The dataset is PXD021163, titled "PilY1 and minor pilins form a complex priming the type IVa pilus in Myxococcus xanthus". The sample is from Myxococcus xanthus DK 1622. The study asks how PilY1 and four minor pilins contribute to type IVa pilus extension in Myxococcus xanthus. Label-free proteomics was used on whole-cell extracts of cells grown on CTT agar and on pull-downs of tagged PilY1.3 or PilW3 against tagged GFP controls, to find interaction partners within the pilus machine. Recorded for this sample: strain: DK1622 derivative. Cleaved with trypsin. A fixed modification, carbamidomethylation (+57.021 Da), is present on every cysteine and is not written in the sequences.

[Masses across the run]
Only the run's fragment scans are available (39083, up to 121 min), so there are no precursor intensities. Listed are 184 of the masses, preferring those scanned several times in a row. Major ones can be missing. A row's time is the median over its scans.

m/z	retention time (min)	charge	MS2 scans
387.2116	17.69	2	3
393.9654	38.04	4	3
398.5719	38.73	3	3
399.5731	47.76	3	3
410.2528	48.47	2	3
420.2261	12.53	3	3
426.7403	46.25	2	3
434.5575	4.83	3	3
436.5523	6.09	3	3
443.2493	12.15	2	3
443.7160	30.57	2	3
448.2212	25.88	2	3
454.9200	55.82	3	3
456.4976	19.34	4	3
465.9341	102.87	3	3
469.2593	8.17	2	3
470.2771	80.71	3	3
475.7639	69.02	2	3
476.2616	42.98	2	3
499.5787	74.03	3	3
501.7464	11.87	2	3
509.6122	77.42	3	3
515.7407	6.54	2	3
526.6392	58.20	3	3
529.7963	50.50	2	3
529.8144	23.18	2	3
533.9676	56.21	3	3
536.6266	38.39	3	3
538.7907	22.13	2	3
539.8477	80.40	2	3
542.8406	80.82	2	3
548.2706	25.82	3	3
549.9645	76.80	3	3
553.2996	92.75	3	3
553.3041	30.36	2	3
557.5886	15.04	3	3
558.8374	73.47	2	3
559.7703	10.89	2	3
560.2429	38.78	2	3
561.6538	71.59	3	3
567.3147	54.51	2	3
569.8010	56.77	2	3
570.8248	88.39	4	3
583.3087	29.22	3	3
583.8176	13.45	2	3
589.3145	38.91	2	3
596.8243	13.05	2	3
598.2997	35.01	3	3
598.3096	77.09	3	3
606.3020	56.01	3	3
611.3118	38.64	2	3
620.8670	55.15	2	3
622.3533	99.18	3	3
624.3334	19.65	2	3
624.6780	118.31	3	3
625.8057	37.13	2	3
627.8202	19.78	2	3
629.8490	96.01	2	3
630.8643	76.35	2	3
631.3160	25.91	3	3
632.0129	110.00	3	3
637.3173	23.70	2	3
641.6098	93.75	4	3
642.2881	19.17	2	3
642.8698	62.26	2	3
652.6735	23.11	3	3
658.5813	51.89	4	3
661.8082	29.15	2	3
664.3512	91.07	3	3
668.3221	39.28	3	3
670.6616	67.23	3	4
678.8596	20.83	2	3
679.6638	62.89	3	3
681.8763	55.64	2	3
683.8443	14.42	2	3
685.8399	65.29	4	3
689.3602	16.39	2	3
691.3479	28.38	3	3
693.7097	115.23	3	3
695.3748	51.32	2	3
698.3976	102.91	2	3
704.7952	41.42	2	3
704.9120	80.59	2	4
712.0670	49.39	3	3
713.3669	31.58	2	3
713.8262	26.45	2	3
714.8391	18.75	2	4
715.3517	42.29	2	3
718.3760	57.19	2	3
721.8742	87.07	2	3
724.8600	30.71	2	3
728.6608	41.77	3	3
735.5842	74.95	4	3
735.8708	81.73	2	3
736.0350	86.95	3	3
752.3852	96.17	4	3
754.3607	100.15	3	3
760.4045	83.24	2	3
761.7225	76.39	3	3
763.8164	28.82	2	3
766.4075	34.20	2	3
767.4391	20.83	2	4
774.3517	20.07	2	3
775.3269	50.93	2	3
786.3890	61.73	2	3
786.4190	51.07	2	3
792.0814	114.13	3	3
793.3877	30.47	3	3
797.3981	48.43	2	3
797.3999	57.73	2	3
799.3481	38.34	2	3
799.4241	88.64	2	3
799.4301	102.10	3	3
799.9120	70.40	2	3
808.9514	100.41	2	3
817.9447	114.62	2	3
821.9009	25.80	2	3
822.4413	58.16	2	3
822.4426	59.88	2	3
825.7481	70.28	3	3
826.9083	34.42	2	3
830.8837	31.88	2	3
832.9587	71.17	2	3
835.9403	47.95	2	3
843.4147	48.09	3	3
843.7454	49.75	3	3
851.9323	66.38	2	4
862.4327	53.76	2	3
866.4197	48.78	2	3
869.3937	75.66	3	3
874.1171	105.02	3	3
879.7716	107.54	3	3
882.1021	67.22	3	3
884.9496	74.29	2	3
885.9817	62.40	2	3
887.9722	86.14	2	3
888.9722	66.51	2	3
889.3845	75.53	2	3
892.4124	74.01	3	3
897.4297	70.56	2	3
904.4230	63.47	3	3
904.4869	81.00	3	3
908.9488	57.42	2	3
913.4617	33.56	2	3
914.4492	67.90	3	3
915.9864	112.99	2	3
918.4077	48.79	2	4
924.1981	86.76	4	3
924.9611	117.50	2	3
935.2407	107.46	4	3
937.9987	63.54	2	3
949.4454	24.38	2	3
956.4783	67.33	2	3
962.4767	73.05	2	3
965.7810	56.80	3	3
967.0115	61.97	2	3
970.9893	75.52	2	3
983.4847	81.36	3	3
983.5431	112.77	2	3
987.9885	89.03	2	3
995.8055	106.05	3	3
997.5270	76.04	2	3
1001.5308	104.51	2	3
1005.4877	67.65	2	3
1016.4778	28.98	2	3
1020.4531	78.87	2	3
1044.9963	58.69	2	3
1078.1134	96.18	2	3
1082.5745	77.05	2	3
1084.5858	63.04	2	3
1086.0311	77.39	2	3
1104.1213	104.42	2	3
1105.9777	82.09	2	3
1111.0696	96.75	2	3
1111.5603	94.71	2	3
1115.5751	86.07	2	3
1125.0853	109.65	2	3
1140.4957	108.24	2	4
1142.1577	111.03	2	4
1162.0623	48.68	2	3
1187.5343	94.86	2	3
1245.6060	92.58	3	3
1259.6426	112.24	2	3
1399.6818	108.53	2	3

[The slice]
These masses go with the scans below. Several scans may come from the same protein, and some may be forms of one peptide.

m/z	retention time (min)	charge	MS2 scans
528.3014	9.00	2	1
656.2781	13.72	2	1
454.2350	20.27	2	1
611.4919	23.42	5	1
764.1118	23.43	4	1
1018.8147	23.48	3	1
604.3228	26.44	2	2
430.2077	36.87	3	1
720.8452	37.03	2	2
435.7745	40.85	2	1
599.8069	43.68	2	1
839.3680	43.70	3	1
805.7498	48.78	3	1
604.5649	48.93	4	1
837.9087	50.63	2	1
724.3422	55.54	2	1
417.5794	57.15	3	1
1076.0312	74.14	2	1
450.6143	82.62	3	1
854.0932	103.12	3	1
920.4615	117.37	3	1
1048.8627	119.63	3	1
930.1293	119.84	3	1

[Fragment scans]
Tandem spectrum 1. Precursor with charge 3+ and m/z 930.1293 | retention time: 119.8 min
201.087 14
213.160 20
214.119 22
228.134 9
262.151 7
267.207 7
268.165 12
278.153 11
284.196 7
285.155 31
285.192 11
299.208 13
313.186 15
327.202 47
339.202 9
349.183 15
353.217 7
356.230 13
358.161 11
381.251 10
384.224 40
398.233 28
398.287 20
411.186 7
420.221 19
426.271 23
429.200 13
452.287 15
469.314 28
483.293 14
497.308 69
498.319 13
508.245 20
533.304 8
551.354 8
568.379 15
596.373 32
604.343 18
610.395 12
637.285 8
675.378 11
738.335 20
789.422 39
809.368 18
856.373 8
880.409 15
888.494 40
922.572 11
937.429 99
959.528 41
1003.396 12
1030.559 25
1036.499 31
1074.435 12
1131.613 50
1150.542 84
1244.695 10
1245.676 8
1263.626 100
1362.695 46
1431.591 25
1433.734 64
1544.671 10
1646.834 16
Ions assigned: 262.151 y2 +SR, 349.183 y3 +S, 420.221 y4 +A, 533.304 y5 +L, 604.343 y6 +A, 675.378 y7 +A, 789.422 y8 +N, 888.494 y9 +V, 959.528 y10 +A, 1030.559 y11 +A, 1131.613 y12 +T, 1244.695 y13 +I, 201.087 b2 +EA, 429.200 b4 +ID, 856.373 b8, 1074.435 b10 +SM, 1431.591 b13 +LED, 1544.671 b14 +L, 411.186 b4-H2O, 508.245 b5-H2O, 285.155 int(AVN), 358.161 int(LED)
Potential peptides: {"EAIDPNDTSMLEDLITAAVNAALASSR": "99%"}
Probable co-eluting peptide: LVGGVAVINVGAATETEMK/2 at m/z 930.00, with 213.160 b2, 278.153 y2, 327.202 b4, 426.271 b5, 497.308 b6, 596.373 b7, 637.285 y5, 738.335 y6, 809.368 y7, 880.409 y8, 922.572 b10, 937.429 y9, 1036.499 y10, 1150.542 y11, 1263.626 y12, 1362.695 y13, 1433.734 y14, 1646.834 y17

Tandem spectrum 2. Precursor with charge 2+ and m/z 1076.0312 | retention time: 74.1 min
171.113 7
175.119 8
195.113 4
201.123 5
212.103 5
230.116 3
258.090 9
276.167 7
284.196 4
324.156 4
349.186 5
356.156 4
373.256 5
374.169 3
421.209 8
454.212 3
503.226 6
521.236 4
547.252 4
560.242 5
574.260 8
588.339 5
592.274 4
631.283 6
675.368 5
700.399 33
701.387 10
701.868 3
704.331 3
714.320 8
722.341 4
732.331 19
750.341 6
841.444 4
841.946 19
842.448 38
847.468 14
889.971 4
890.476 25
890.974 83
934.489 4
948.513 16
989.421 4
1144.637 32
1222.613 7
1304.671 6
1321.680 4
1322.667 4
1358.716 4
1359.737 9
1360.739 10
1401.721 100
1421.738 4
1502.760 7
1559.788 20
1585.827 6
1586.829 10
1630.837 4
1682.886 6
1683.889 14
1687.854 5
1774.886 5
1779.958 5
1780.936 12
Ions assigned: 175.119 y1 +R, 373.256 y3 +VV, 700.399 y6 +PTE, 847.468 y7 +F, 948.513 y8 +T, 1144.637 y10 +PV, 1304.671 y11 +C, 1401.721 y12 +P, 1502.760 y13 +T, 1559.788 y14 +G, 1630.837 y15 +A, 1687.854 y16 +G, 1774.886 y17 +S, 230.116 b3 +ATG, 521.236 b6 +FSG, 592.274 b7 +A, 750.341 b9 +GT, 212.103 b3-H2O, 503.226 b6-H2O, 574.260 b7-H2O, 631.283 b8-H2O, 732.331 b9-H2O, 989.421 b11-H2O, 201.123 int(VT), 258.090 int(PC), 454.212 int(PCPV)
Potential peptides: {"ATGFSGAGTPCPVTFPTEVVR": "99%"}

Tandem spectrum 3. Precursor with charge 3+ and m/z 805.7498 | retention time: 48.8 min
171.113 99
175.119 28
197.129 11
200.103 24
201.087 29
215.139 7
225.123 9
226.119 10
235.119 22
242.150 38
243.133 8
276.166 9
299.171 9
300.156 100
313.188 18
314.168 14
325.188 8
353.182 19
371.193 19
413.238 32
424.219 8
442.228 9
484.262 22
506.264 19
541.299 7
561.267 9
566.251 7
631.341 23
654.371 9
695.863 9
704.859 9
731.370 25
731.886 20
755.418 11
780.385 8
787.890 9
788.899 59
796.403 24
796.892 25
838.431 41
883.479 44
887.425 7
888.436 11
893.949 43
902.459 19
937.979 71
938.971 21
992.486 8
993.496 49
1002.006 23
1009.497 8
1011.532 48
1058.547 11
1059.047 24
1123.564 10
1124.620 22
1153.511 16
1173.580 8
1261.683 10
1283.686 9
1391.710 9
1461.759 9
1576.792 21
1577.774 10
Ions assigned: 175.119 y1 +R, 276.166 y2 +T, 484.262 y4 +AH, 654.371 y6 +GI, 755.418 y7 +T, 883.479 y9 +GA, 1011.532 y10 +Q, 506.264 y10++, 1124.620 y11 +L, 1261.683 y12 +H, 631.341 y12++, 695.863 y13++ +E, 1461.759 y14 +A, 1576.792 y15 +D, 788.899 y15++, 838.431 y16++ +V, 902.459 y17++ +Q, 937.979 y18++ +A, 1058.547 y20++ +LQ, 171.113 b2 +VA, 300.156 b3 +E, 413.238 b4 +L, 541.299 b5 +Q, 1002.006 b20++, 780.385 y15-NH3++, 893.949 y17-NH3++, 993.496 b20-NH3++, 200.103 int(QA), 201.087 int(AE), 215.139 int(EL-CO), 225.123 int(EL-H2O), 242.150 int(LQ), 243.133 int(EL), 299.171 int(AQV), 313.188 int(LQA), 353.182 int(ELQ-H2O), 371.193 int(ELQ), 442.228 int(AELQ), 1059.047 y20++ M+1
Potential peptides: {"VAELQAQVDAEHLQGATGIAHTR": "99%"}

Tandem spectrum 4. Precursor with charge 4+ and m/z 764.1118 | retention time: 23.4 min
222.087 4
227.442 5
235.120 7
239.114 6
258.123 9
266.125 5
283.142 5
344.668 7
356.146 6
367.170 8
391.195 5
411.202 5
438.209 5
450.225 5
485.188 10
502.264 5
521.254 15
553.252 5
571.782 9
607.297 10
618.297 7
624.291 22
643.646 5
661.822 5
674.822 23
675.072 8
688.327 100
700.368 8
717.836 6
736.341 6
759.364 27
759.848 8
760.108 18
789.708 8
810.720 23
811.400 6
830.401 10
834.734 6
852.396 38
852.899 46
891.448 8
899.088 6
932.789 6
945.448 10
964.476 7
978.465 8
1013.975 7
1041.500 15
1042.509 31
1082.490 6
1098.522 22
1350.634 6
Ions assigned: 391.195 y3 +TDR, 688.327 y6 +PAE, 344.668 y6++, 759.364 y7 +A, 830.401 y8 +A, 1041.500 y10 +PN, 521.254 y10++, 1098.522 y11 +G, 618.297 y12++ +H, 852.396 y16++, 810.720 y23+++, 899.088 y26+++ +HGA, 932.789 y27+++ +T, 258.123 b2 +WA, 553.252 b5 +THG, 624.291 b6 +A, 891.448 b9 +PAV, 571.782 b11++ +HN, 607.297 b12++ +A, 1350.634 b13 +H, 978.465 b18++, 759.848 precursor-NH3++++, 235.120 int(HP), 239.114 int(TH), 266.125 int(HGA), 283.142 int(PNA), 367.170 int(ATHG), 852.899 y16++ M+1
Potential peptides: {"WATHGAPAVHNAHPHFSHGPNAAPAETDR": "99%"}

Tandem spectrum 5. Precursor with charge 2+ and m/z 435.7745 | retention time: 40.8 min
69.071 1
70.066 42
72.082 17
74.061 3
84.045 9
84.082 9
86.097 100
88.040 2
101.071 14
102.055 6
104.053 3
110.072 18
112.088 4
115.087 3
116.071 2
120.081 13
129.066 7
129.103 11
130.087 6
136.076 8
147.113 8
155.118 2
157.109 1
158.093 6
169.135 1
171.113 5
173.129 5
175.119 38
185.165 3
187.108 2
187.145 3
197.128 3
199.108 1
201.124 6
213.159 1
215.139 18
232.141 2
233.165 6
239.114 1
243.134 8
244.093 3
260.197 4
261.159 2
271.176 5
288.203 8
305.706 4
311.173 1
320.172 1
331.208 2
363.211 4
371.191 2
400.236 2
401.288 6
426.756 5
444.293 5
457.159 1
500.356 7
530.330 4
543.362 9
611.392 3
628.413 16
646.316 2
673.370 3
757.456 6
Ions assigned: 175.119 y1 +R, 288.203 y2 +L, 401.288 y3 +L, 500.356 y4 +V, 628.413 y5 +Q, 757.456 y6 +E, 243.134 b2 +LE, 371.191 b3 +Q, 157.109 y1-H2O, 158.093 y1-NH3, 271.176 y2-NH3, 611.392 y5-NH3, 215.139 a2, 185.165 int(VL-CO), 213.159 int(VL), 72.082 Imm-V, 84.045 Imm-E-H2O, 86.097 Imm-L/I, 101.071 Imm-Q, 102.055 Imm-E, 112.088 Imm-R-NH3
Potential peptides: {"LEQVLLR": "99%"}

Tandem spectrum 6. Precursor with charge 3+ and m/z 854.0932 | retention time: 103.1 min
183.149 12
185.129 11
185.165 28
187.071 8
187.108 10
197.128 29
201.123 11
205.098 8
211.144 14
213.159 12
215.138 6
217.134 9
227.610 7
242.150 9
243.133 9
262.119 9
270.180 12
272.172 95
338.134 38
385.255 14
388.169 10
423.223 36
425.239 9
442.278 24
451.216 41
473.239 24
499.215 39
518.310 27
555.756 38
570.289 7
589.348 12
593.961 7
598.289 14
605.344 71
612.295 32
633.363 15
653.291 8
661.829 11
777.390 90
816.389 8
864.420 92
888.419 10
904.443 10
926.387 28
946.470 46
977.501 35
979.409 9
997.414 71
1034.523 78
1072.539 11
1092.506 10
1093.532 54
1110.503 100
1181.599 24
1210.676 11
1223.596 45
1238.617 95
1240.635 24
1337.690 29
Ions assigned: 385.255 y3 +PLR, 442.278 y4 +G, 605.344 y5 +Y, 777.390 y7 +GD, 864.420 y8 +S, 977.501 y9 +L, 1034.523 y10 +G, 1181.599 y11 +F, 1238.617 y12 +G, 1337.690 y13 +V, 653.291 b8, 926.387 b11 +SGE, 997.414 b12 +A, 1110.503 b13 +L, 1223.596 b14 +L, 979.409 b12-H2O, 1092.506 b13-H2O, 183.149 int(PL-CO), 185.129 int(AL), 185.165 int(LV-CO), 187.071 int(AD), 201.123 int(LS), 205.098 int(GF), 211.144 int(PL), 213.159 int(LV), 262.119 int(GFG), 270.180 int(LVG)
Potential peptides: {"PTGPGGADSGEALLVGFGLSGDYGPLR": "99%"}

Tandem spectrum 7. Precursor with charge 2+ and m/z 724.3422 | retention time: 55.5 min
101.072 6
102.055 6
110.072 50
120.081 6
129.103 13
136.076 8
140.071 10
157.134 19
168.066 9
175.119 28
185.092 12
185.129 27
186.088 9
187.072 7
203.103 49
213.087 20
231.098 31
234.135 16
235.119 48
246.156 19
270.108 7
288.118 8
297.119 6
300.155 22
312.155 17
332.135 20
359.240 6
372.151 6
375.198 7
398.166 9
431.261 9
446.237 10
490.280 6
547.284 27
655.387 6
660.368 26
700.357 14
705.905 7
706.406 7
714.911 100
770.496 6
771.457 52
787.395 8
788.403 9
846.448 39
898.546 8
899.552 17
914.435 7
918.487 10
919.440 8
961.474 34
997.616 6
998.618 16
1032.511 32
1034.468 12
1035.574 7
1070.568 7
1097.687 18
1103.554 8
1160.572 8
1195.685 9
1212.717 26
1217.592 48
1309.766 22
Ions assigned: 175.119 y1 +R, 246.156 y2 +A, 375.198 y3 +E, 446.237 y4 +A, 547.284 y5 +T, 660.368 y6 +L, 846.448 y7 +W, 961.474 y8 +D, 1032.511 y9 +A, 1103.554 y10 +A, 1160.572 y11 +G, 1217.592 y12 +G, 231.098 b2 +TE, 288.118 b3 +G, 213.087 b2-H2O, 270.108 b3-H2O, 398.166 b5-H2O, 203.103 a2, 186.088 int(GGA), 102.055 Imm-E
Potential peptides: {"TEGGAADWLTAEAR": "99%"}

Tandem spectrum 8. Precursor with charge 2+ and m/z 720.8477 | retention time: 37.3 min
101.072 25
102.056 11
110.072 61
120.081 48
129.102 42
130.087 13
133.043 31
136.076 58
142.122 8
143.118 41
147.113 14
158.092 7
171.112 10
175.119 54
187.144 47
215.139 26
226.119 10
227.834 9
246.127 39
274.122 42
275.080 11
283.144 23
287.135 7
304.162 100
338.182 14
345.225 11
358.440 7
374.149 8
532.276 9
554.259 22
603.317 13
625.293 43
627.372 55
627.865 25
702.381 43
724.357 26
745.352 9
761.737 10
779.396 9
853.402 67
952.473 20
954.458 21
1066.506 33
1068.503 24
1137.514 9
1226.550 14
Ions assigned: 175.119 y1 +R, 338.182 y2 +Y, 554.259 y4 +SE, 625.293 y5 +A, 724.357 y6 +V, 853.402 y7 +E, 952.473 y8 +V, 1066.506 y9 +N, 1226.550 y10 +C, 215.139 b2 +LT, 158.092 y1-NH3, 187.144 a2, 374.149 int(CNV), 102.056 Imm-E, 133.043 Imm-C(cam), 136.076 Imm-Y
Potential peptides: {"LTCNVEVASEYR": "90%"}

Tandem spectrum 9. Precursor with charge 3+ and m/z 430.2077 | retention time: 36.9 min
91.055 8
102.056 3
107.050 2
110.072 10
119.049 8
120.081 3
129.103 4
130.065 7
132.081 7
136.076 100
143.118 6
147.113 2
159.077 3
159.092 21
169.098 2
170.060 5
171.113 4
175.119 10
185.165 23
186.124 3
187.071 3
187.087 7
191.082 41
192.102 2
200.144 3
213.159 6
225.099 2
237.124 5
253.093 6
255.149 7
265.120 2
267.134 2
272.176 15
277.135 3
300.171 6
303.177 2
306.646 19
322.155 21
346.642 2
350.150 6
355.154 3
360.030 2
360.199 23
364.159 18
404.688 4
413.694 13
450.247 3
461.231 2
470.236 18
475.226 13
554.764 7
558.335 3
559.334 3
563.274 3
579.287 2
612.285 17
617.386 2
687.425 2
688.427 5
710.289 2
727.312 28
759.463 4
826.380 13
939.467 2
Ions assigned: 175.119 y1 +R, 303.177 y2 +Q, 360.199 y3 +G, 475.226 y4 +D, 612.285 y5 +H, 306.646 y5++, 727.312 y6 +D, 364.159 y6++, 826.380 y7 +V, 413.694 y7++, 939.467 y8 +L, 470.236 y8++, 563.274 y9++ +W, 350.150 b2 +YW, 710.289 y6-NH3, 355.154 y6-H2O++, 404.688 y7-H2O++, 461.231 y8-H2O++, 554.764 y9-NH3++, 322.155 a2, 185.165 int(LV-CO), 213.159 int(LV), 225.099 int(DH-CO), 253.093 int(DH), 272.176 int(WL-CO), 300.171 int(WL), 110.072 Imm-H, 136.076 Imm-Y, 159.092 Imm-W
Potential peptides: {"YWLVDHDGQR": "99%"}

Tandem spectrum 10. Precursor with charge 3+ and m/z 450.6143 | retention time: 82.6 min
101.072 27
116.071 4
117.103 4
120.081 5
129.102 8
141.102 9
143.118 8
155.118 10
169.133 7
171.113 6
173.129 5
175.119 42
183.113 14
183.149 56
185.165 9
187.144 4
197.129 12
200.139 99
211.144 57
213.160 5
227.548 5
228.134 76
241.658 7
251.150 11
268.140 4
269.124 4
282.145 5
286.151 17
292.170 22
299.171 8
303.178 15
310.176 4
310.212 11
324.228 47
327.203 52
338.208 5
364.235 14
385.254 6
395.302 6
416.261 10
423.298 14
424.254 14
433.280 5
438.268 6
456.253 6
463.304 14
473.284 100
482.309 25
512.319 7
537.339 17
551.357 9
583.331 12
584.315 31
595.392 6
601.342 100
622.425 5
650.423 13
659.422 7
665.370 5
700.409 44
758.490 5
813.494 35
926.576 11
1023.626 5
Ions assigned: 175.119 y1 +R, 303.178 y2 +Q, 416.261 y3 +L, 473.284 y4 +G, 601.342 y5 +Q, 700.409 y6 +V, 813.494 y7 +L, 926.576 y8 +I, 1023.626 y9 +P, 512.319 y9++, 228.134 b2 +NI, 327.203 b3 +V, 424.254 b4 +P, 537.339 b5 +I, 650.423 b6 +L, 286.151 y2-NH3, 456.253 y4-NH3, 584.315 y5-NH3, 310.176 b3-NH3, 200.139 a2, 622.425 a6, 143.118 int(GL-CO), 169.133 int(VP-CO), 171.113 int(GL), 183.149 int(PI-CO), 185.165 int(IV-CO), 197.129 int(VP), 211.144 int(PI), 213.160 int(IV), 299.171 int(QGL), 310.212 int(IVP), 324.228 int(PIL), 423.298 int(IVPI), 551.357 int(PILVQ), 101.072 Imm-Q
Potential peptides: {"NIVPILVQGLQR": "99%"}

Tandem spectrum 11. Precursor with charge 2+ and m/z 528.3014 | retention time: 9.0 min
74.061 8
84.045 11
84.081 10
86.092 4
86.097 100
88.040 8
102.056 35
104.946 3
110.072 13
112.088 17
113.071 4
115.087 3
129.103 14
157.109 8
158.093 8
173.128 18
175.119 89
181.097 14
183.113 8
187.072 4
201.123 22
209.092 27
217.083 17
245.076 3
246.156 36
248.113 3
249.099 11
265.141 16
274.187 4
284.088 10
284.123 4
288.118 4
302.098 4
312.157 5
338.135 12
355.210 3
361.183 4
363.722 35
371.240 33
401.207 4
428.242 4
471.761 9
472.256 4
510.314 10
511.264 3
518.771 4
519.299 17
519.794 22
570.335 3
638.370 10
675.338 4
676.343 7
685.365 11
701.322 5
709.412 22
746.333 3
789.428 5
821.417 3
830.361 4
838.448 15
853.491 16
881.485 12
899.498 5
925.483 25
Ions assigned: 175.119 y1 +R, 274.187 y2 +V, 371.240 y3 +P, 363.722 y6++ +AQR, 428.242 y7++ +E, 471.761 y8++ +S, 201.123 b2 +LS, 401.207 b4 +EA, 685.365 b6 +QR, 881.485 b8 +PV, 157.109 y1-H2O, 158.093 y1-NH3, 510.314 y4-NH3, 638.370 y5-NH3, 709.412 y6-NH3, 355.210 y6-NH3++, 838.448 y7-NH3, 925.483 y8-NH3, 183.113 b2-H2O, 312.157 b3-H2O, 173.128 a2, 853.491 a8, 519.299 precursor-H2O++, 519.794 precursor-NH3++, 217.083 int(SE), 288.118 int(SEA), 84.045 Imm-E-H2O, 86.097 Imm-L/I, 102.056 Imm-E, 112.088 Imm-R-NH3
Potential peptides: {"LSEAQRPVR": "99%"}

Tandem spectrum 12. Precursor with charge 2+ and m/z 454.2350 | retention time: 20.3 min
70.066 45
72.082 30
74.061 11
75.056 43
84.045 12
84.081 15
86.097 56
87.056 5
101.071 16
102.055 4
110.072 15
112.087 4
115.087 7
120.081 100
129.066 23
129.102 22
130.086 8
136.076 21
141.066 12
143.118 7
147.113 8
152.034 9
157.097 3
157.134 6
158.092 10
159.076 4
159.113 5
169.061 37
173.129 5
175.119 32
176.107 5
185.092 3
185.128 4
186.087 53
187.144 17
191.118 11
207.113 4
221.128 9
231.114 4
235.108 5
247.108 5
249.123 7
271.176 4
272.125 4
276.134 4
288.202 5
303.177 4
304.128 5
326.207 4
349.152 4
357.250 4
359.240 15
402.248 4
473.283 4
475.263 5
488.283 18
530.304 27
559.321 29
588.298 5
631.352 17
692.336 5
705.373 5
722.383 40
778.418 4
Ions assigned: 175.119 y1 +R, 288.202 y2 +L, 359.240 y3 +A, 488.283 y4 +E, 559.321 y5 +A, 722.383 y6 +Y, 186.087 b2 +GQ, 349.152 b3 +Y, 271.176 y2-NH3, 169.061 b2-NH3, 158.092 a2, 272.125 int(AEA), 84.045 Imm-E-H2O, 86.097 Imm-L/I, 101.071 Imm-Q, 102.055 Imm-E, 112.087 Imm-R-NH3, 136.076 Imm-Y
Potential peptides: {"GQYAEALR": "99%"}
Probable co-eluting peptide: GAFTGAVQR/2 at m/z 453.74, with 129.066 b2, 276.134 b3, 303.177 y2, 402.248 y3, 473.283 y4, 530.304 y5, 631.352 y6, 778.418 y7

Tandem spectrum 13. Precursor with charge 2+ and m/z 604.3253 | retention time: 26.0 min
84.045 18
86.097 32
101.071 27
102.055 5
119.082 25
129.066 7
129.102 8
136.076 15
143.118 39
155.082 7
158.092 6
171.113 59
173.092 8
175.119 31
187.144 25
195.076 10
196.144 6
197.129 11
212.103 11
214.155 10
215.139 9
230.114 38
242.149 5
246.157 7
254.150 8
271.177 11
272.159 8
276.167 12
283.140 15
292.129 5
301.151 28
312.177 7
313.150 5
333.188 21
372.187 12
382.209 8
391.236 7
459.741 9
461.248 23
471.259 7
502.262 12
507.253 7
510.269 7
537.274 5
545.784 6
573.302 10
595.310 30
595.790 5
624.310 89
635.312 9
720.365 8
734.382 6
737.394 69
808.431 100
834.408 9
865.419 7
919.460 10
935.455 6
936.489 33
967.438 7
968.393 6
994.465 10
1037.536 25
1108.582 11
Ions assigned: 175.119 y1 +R, 246.157 y2 +A, 333.188 y3 +S, 461.248 y4 +Q, 624.310 y5 +Y, 737.394 y6 +I, 808.431 y7 +A, 936.489 y8 +Q, 1037.536 y9 +T, 1108.582 y10 +A, 171.113 b2 +VA, 272.159 b3 +T, 471.259 b5 +QA, 158.092 y1-NH3, 720.365 y6-NH3, 919.460 y8-NH3, 459.741 y8-H2O++, 510.269 y9-H2O++, 545.784 y10-H2O++, 254.150 b3-H2O, 382.209 b4-H2O, 143.118 a2, 155.082 int(AT-H2O), 173.092 int(AT), 212.103 int(TQ-H2O), 230.114 int(TQ), 283.140 int(ATQ-H2O), 292.129 int(YQ), 301.151 int(ATQ), 372.187 int(ATQA), 84.045 Imm-Q-NH3, 86.097 Imm-L/I, 101.071 Imm-Q, 136.076 Imm-Y
Potential peptides: {"VATQAIYQSAR": "99%"}

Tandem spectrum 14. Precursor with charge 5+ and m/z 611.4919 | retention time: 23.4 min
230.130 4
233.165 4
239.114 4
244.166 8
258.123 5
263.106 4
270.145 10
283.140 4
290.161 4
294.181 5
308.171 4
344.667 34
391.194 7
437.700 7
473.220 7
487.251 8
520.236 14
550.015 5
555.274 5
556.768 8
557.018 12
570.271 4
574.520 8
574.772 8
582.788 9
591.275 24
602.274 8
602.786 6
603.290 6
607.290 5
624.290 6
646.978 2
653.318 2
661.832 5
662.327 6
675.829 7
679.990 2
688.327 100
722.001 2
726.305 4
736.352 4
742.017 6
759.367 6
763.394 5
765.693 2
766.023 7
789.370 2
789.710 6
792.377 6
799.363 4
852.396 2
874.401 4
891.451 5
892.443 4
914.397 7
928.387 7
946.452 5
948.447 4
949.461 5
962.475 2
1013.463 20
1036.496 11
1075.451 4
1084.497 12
Same neutral mass as scan 4, at another charge and at about the same time. Recurring here: scan 4's b6, b9, b12++, y3, y6, y6++, y7 and y16++.
Ions assigned: 391.194 y3 +TDR, 520.236 y4 +E, 591.275 y5 +A, 688.327 y6 +P, 344.667 y6++, 759.367 y7 +A, 852.396 y16++, 1013.463 y19++ +NAH, 258.123 b2 +WA, 624.290 b6, 792.377 b8 +PA, 891.451 b9 +V, 607.290 b12++ +HNA, 675.829 b13++ +H, 742.017 b21+++, 765.693 b22+++ +A, 789.370 b23+++ +A, 230.130 a2, 239.114 int(TH), 283.140 int(PNA), 308.171 int(AVH), 789.710 b23+++ M+1
Potential peptides: {"WATHGAPAVHNAHPHFSHGPNAAPAETDR": "90%"}

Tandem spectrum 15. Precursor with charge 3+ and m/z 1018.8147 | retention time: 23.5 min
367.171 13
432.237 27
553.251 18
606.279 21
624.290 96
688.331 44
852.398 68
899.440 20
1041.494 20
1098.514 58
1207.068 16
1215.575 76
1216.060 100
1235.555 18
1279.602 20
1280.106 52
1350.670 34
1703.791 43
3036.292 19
Ions assigned: 688.331 y6, 1041.494 y10, 1098.514 y11 +G, 1703.791 y16, 852.398 y16++, 1215.575 y23++, 1279.602 y25++ +GA, 553.251 b5, 624.290 b6 +A, 1207.068 y23-NH3++, 606.279 b6-H2O, 367.171 int(ATHG), 1280.106 y25++ M+1
Potential peptides: {"WATHGAPAVHNAHPHFSHGPNAAPAETDR as its M+1 isotope": "90%"}

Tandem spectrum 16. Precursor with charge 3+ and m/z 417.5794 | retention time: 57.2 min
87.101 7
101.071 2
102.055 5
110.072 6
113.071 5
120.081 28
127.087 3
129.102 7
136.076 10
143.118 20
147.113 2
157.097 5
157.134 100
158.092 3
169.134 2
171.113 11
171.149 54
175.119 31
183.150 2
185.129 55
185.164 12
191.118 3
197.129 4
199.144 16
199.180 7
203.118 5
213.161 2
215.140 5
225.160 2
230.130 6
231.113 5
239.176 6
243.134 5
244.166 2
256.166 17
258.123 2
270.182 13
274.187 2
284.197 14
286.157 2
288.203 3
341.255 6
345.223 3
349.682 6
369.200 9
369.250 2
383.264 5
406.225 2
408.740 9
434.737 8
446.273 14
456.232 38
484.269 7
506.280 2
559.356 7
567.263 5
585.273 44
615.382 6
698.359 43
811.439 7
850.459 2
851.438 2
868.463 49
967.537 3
Ions assigned: 175.119 y1 +R, 369.200 y3 +GH, 456.232 y4 +S, 585.273 y5 +E, 698.359 y6 +L, 349.682 y6++, 811.439 y7 +L, 406.225 y7++, 868.463 y8 +G, 434.737 y8++, 967.537 y9 +V, 484.269 y9++, 185.129 b2 +AL, 284.197 b3 +V, 383.264 b4 +V, 158.092 y1-NH3, 567.263 y5-H2O, 850.459 y8-H2O, 851.438 y8-NH3, 157.134 a2, 129.102 int(VG-CO), 143.118 int(GL-CO), 157.097 int(VG), 171.113 int(GL), 171.149 int(VV-CO), 185.164 int(LV-CO), 199.144 int(VV), 213.161 int(LV), 215.140 int(LE-CO), 243.134 int(LE), 256.166 int(VVG), 270.182 int(VGL), 369.250 int(LVVG), 102.055 Imm-E, 110.072 Imm-H
Potential peptides: {"ALVVGLLESGHR": "99%"}

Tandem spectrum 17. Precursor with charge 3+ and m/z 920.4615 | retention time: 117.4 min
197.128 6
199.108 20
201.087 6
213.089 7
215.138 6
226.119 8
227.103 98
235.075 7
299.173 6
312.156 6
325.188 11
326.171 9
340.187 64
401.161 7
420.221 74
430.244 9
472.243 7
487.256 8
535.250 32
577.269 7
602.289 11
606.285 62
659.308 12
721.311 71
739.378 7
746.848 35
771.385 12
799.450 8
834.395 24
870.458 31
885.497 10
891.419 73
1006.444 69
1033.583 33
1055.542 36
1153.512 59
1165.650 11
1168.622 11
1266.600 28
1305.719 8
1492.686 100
Ions assigned: 420.221 y4, 535.250 y5 +D, 606.285 y6 +A, 721.311 y7 +D, 834.395 y8 +L, 891.419 y9 +G, 1006.444 y10 +D, 1153.512 y11 +F, 1266.600 y12 +L, 1492.686 y14 +PE, 746.848 y14++, 472.243 b5, 771.385 b8 +LEG, 870.458 b9 +V, 1055.542 b11 +QG, 1168.622 b12 +I, 197.128 int(VP), 199.108 int(PE-CO), 215.138 int(TL), 227.103 int(PE), 299.173 int(QGI), 326.171 int(VPE), 340.187 int(PEL), 487.256 int(PELF), 659.308 int(PELFDG)
Potential peptides: {"AIADTLEGVQGIVPELFDGLDADGSTR": "99%"}

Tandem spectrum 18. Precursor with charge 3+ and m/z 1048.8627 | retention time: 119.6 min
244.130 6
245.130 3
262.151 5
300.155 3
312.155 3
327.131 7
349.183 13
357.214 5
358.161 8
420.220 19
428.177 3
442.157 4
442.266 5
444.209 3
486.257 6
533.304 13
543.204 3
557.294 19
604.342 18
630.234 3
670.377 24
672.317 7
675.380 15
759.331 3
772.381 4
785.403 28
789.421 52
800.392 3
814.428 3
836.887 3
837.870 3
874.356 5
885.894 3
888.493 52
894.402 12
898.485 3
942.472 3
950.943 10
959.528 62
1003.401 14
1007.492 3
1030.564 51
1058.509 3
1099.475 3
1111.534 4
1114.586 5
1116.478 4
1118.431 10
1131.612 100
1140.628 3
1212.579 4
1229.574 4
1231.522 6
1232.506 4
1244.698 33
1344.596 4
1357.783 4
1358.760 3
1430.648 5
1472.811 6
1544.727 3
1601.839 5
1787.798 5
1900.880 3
Against scan 1, the neutral mass is about 356.20 Da heavier. Recurring here: that scan's y6, y7, y8, y9, y10, y11, y12 and y13. Shifted by that mass: that scan's b2 to 557.294 (b5 here), b4 to 785.403 (b7 here), b8 to 1212.579 (b11 here), b10 to 1430.648 (b13 here), b13 to 1787.798 (b16 here).
Ions assigned: 262.151 y2 +SR, 349.183 y3 +S, 420.220 y4 +A, 533.304 y5 +L, 604.342 y6 +A, 675.380 y7 +A, 789.421 y8 +N, 888.493 y9 +V, 959.528 y10 +A, 1030.564 y11 +A, 1131.612 y12 +T, 1244.698 y13 +I, 1357.783 y14 +L, 1472.811 y15 +D, 1601.839 y16 +E, 357.214 b3 +IDK, 486.257 b4 +E, 557.294 b5 +A, 670.377 b6 +I, 785.403 b7 +D, 1111.534 b10 +PND, 1212.579 b11 +T, 1430.648 b13 +SM, 836.887 b15++ +LE, 1787.798 b16 +D, 894.402 b16++, 1900.880 b17 +L, 950.943 b17++, 1007.492 b18++ +I, 1114.586 y12-NH3, 885.894 b16-NH3++, 244.130 int(DK), 245.130 int(ML), 300.155 int(AID), 327.131 int(DPN), 358.161 int(LED), 428.177 int(PNDT), 442.157 int(DPND), 442.266 int(KEAI), 444.209 int(DKEA)
Potential peptides: {"IDKEAIDPNDTSMLEDLITAAVNAALASSR": "99%"}

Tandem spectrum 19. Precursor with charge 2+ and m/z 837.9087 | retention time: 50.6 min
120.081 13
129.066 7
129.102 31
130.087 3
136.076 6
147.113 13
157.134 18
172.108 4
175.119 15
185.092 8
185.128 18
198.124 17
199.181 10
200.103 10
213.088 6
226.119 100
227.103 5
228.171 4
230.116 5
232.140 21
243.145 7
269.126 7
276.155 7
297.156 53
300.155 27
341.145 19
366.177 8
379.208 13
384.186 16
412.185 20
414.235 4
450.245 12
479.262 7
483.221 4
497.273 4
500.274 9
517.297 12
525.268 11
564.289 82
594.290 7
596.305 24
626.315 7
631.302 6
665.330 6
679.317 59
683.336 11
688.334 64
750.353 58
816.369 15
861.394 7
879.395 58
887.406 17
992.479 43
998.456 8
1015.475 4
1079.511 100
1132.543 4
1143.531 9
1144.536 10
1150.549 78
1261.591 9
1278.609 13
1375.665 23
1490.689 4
Ions assigned: none
Potential peptides: no confident match

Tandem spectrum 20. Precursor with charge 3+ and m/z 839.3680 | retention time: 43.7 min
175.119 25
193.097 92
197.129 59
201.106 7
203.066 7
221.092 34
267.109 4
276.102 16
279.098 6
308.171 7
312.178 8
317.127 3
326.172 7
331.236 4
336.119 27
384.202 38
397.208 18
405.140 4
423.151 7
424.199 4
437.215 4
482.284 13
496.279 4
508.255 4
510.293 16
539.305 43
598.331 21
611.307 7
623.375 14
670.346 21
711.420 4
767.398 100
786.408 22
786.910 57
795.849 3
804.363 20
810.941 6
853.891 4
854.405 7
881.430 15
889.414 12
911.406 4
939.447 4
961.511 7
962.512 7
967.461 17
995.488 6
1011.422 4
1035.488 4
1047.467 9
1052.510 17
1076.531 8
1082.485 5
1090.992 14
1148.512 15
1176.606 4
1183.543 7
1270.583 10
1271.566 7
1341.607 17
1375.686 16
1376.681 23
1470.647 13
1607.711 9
Ions assigned: 175.119 y1 +R, 312.178 y2 +H, 482.284 y4 +GL, 539.305 y5 +G, 670.346 y6 +M, 767.398 y7 +P, 384.202 y7++, 995.488 y9 +NN, 1052.510 y10 +G, 1183.543 y11 +M, 1270.583 y12 +S, 1341.607 y13 +A, 1470.647 y14 +E, 1607.711 y15 +H, 804.363 y15++, 853.891 y16++ +V, 889.414 y17++ +A, 967.461 y19++ +GV, 1047.467 y20++ +C, 1090.992 y21++ +S, 1148.512 y22++ +D, 221.092 b2 +GY, 336.119 b3 +D, 423.151 b4 +S, 1035.488 y10-NH3, 795.849 y15-NH3++, 1082.485 y21-NH3++, 405.140 b4-H2O, 193.097 a2, 203.066 int(DS), 267.109 int(HE), 276.102 int(SMG), 279.098 int(YD), 308.171 int(AVH), 317.127 int(CGV), 437.215 int(AVHE)
Potential peptides: {"GYDSCGVAVHEASMGNNPMGGLHR": "99%"}

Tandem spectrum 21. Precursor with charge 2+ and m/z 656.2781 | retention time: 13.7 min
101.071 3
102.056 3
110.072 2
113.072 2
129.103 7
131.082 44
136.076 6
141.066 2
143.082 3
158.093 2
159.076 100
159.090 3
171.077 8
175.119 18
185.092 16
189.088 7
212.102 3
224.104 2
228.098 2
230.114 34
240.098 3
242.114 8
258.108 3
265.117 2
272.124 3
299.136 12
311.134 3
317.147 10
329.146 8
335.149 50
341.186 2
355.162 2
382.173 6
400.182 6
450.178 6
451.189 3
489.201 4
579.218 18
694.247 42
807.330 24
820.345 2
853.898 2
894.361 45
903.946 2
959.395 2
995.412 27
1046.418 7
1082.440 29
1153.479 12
Ions assigned: 175.119 y1 +R, 335.149 y2 +C, 450.178 y3 +D, 579.218 y4 +E, 694.247 y5 +D, 807.330 y6 +I, 894.361 y7 +S, 995.412 y8 +T, 1082.440 y9 +S, 1153.479 y10 +A, 159.076 b2 +SA, 230.114 b3 +A, 317.147 b4 +S, 158.093 y1-NH3, 489.201 y8-H2O++, 141.066 b2-H2O, 212.102 b3-H2O, 299.136 b4-H2O, 400.182 b5-H2O, 959.395 b10-H2O, 131.082 a2, 143.082 int(AA), 171.077 int(ST-H2O), 189.088 int(ST), 102.056 Imm-E
Potential peptides: {"SAASTSIDEDCR": "99%"}

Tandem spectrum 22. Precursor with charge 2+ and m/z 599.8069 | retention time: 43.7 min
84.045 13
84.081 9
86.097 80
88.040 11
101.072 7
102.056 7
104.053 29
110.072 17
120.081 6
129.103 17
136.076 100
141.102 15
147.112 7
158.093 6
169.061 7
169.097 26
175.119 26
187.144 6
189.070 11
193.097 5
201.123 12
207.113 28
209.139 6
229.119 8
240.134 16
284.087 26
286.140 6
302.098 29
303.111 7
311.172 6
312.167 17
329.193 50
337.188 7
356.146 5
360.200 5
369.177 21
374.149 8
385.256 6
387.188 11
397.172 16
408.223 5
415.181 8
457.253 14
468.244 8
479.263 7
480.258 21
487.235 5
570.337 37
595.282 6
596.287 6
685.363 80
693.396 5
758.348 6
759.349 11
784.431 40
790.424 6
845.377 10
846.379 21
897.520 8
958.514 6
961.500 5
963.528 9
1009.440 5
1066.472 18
Ions assigned: 175.119 y1 +R, 329.193 y3 +PG, 457.253 y4 +Q, 570.337 y5 +L, 685.363 y6 +D, 784.431 y7 +V, 897.520 y8 +L, 302.098 b3 +EGD, 415.181 b4 +L, 158.093 y1-NH3, 312.167 y3-NH3, 169.061 b2-H2O, 284.087 b3-H2O, 397.172 b4-H2O, 102.056 a1, 387.188 a4, 201.123 int(DL-CO), 229.119 int(DL), 286.140 int(GDL), 84.045 Imm-E-H2O, 86.097 Imm-L/I, 88.040 Imm-D, 101.072 Imm-Q
Potential peptides: {"EGDLVDLQPGR": "99%"}
Probable co-eluting peptide: MGYSYDGFTR/2 at m/z 598.76, with 189.070 b2, 480.258 y4, 595.282 y5, 758.348 y6, 845.377 y7

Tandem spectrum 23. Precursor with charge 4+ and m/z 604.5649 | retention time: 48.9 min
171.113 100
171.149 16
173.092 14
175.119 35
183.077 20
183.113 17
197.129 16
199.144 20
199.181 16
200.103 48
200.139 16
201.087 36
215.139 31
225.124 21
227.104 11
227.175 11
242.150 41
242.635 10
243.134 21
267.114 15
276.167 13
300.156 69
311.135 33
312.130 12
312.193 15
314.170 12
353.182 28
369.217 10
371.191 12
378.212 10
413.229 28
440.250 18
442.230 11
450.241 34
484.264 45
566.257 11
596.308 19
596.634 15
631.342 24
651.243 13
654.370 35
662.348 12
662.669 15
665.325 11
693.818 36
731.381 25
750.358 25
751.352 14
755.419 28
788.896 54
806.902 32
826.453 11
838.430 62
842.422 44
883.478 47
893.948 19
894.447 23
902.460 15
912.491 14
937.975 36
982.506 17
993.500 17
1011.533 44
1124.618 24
The same neutral mass as scan 3, in a different charge state and at about the same time. The peaks in common include that scan's y9, y10, y11, y12++, y15++, y16++, y17++ and y18++.
Ions assigned: 175.119 y1 +R, 276.167 y2 +T, 413.229 y3 +H, 484.264 y4 +A, 242.635 y4++, 654.370 y6 +GI, 755.419 y7 +T, 378.212 y7++, 826.453 y8 +A, 883.478 y9 +G, 1011.533 y10 +Q, 1124.618 y11 +L, 631.342 y12++ +H, 731.381 y14++ +AE, 788.896 y15++ +D, 838.430 y16++ +V, 902.460 y17++ +Q, 937.975 y18++ +A, 171.113 b2 +VA, 300.156 b3 +E, 893.948 y17-NH3++, 993.500 b20-NH3++, 173.092 int(AT), 183.077 int(AE-H2O), 200.103 int(QA), 201.087 int(AE), 215.139 int(EL-CO), 225.124 int(EL-H2O), 242.150 int(LQ), 243.134 int(EL), 314.170 int(AEL), 353.182 int(ELQ-H2O), 371.191 int(ELQ), 442.230 int(AELQ), 894.447 y17-NH3++ M+1
Potential peptides: {"VAELQAQVDAEHLQGATGIAHTR": "99%"}

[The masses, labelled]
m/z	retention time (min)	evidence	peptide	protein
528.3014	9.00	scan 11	LSEAQRPVR	glmS
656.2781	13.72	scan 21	SAASTSIDEDCR	Lipoprotein (Q1D0E7)
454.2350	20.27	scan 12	GQYAEALR	TonB-dependent receptor (Q1DEY6)
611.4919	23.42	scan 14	WATHGAPAVHNAHPHFSHGPNAAPAETDR	glmS
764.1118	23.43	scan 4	WATHGAPAVHNAHPHFSHGPNAAPAETDR	glmS
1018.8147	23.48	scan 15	WATHGAPAVHNAHPHFSHGPNAAPAETDR as its M+1 isotope	glmS
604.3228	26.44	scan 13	VATQAIYQSAR	TonB-dependent receptor (Q1DEY6)
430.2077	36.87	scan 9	YWLVDHDGQR	glmS
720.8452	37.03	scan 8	LTCNVEVASEYR	glmS
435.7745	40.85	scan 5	LEQVLLR	Lipoprotein (Q1D0E7)
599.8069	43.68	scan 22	EGDLVDLQPGR	glmS
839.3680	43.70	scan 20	GYDSCGVAVHEASMGNNPMGGLHR	glmS
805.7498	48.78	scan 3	VAELQAQVDAEHLQGATGIAHTR	glmS
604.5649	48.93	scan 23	VAELQAQVDAEHLQGATGIAHTR	glmS
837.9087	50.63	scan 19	unknown	-
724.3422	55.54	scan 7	TEGGAADWLTAEAR	TonB-dependent receptor (Q1DEY6)
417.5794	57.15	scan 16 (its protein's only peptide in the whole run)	ALVVGLLESGHR	ADP-ribosylglycohydrolase family protein (Q1CX43) (rests on one peptide)
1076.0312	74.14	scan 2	ATGFSGAGTPCPVTFPTEVVR	Lipoprotein (Q1D0E7)
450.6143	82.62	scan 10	NIVPILVQGLQR	glmS
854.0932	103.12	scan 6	PTGPGGADSGEALLVGFGLSGDYGPLR	TonB-dependent receptor (Q1DEY6)
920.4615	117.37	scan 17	AIADTLEGVQGIVPELFDGLDADGSTR	glmS
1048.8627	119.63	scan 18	IDKEAIDPNDTSMLEDLITAAVNAALASSR	MXAN_1931
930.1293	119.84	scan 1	EAIDPNDTSMLEDLITAAVNAALASSR	MXAN_1931

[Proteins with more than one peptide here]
- Scans 1 and 18: 2 peptides of Nucleoid-associated protein MXAN_1931 (MXAN_1931, Q1DAZ8). These scans cover residues 56-85 of its 105 residues.
- Scans 2, 5 and 21: 3 peptides of Lipoprotein (MXAN_5739, Q1D0E7). These scans cover residues 116-136, 146-157 and 168-174 of its 187 residues.
- Scans 3, 4, 8, 9, 10, 11, 14, 15, 17, 20, 22 and 23: 9 peptides of Glutamine--fructose-6-phosphate aminotransferase [isomerizing] (glmS, Q1DF02). These scans cover residues 12-23, 28-51, 58-109, 226-255, 283-309 and 347-358 of its 636 residues.
- Scans 6, 7, 12 and 13: 4 peptides of TonB-dependent receptor (MXAN_0518, Q1DEY6). These scans cover residues 57-64, 627-640 and 880-917 of its 958 residues.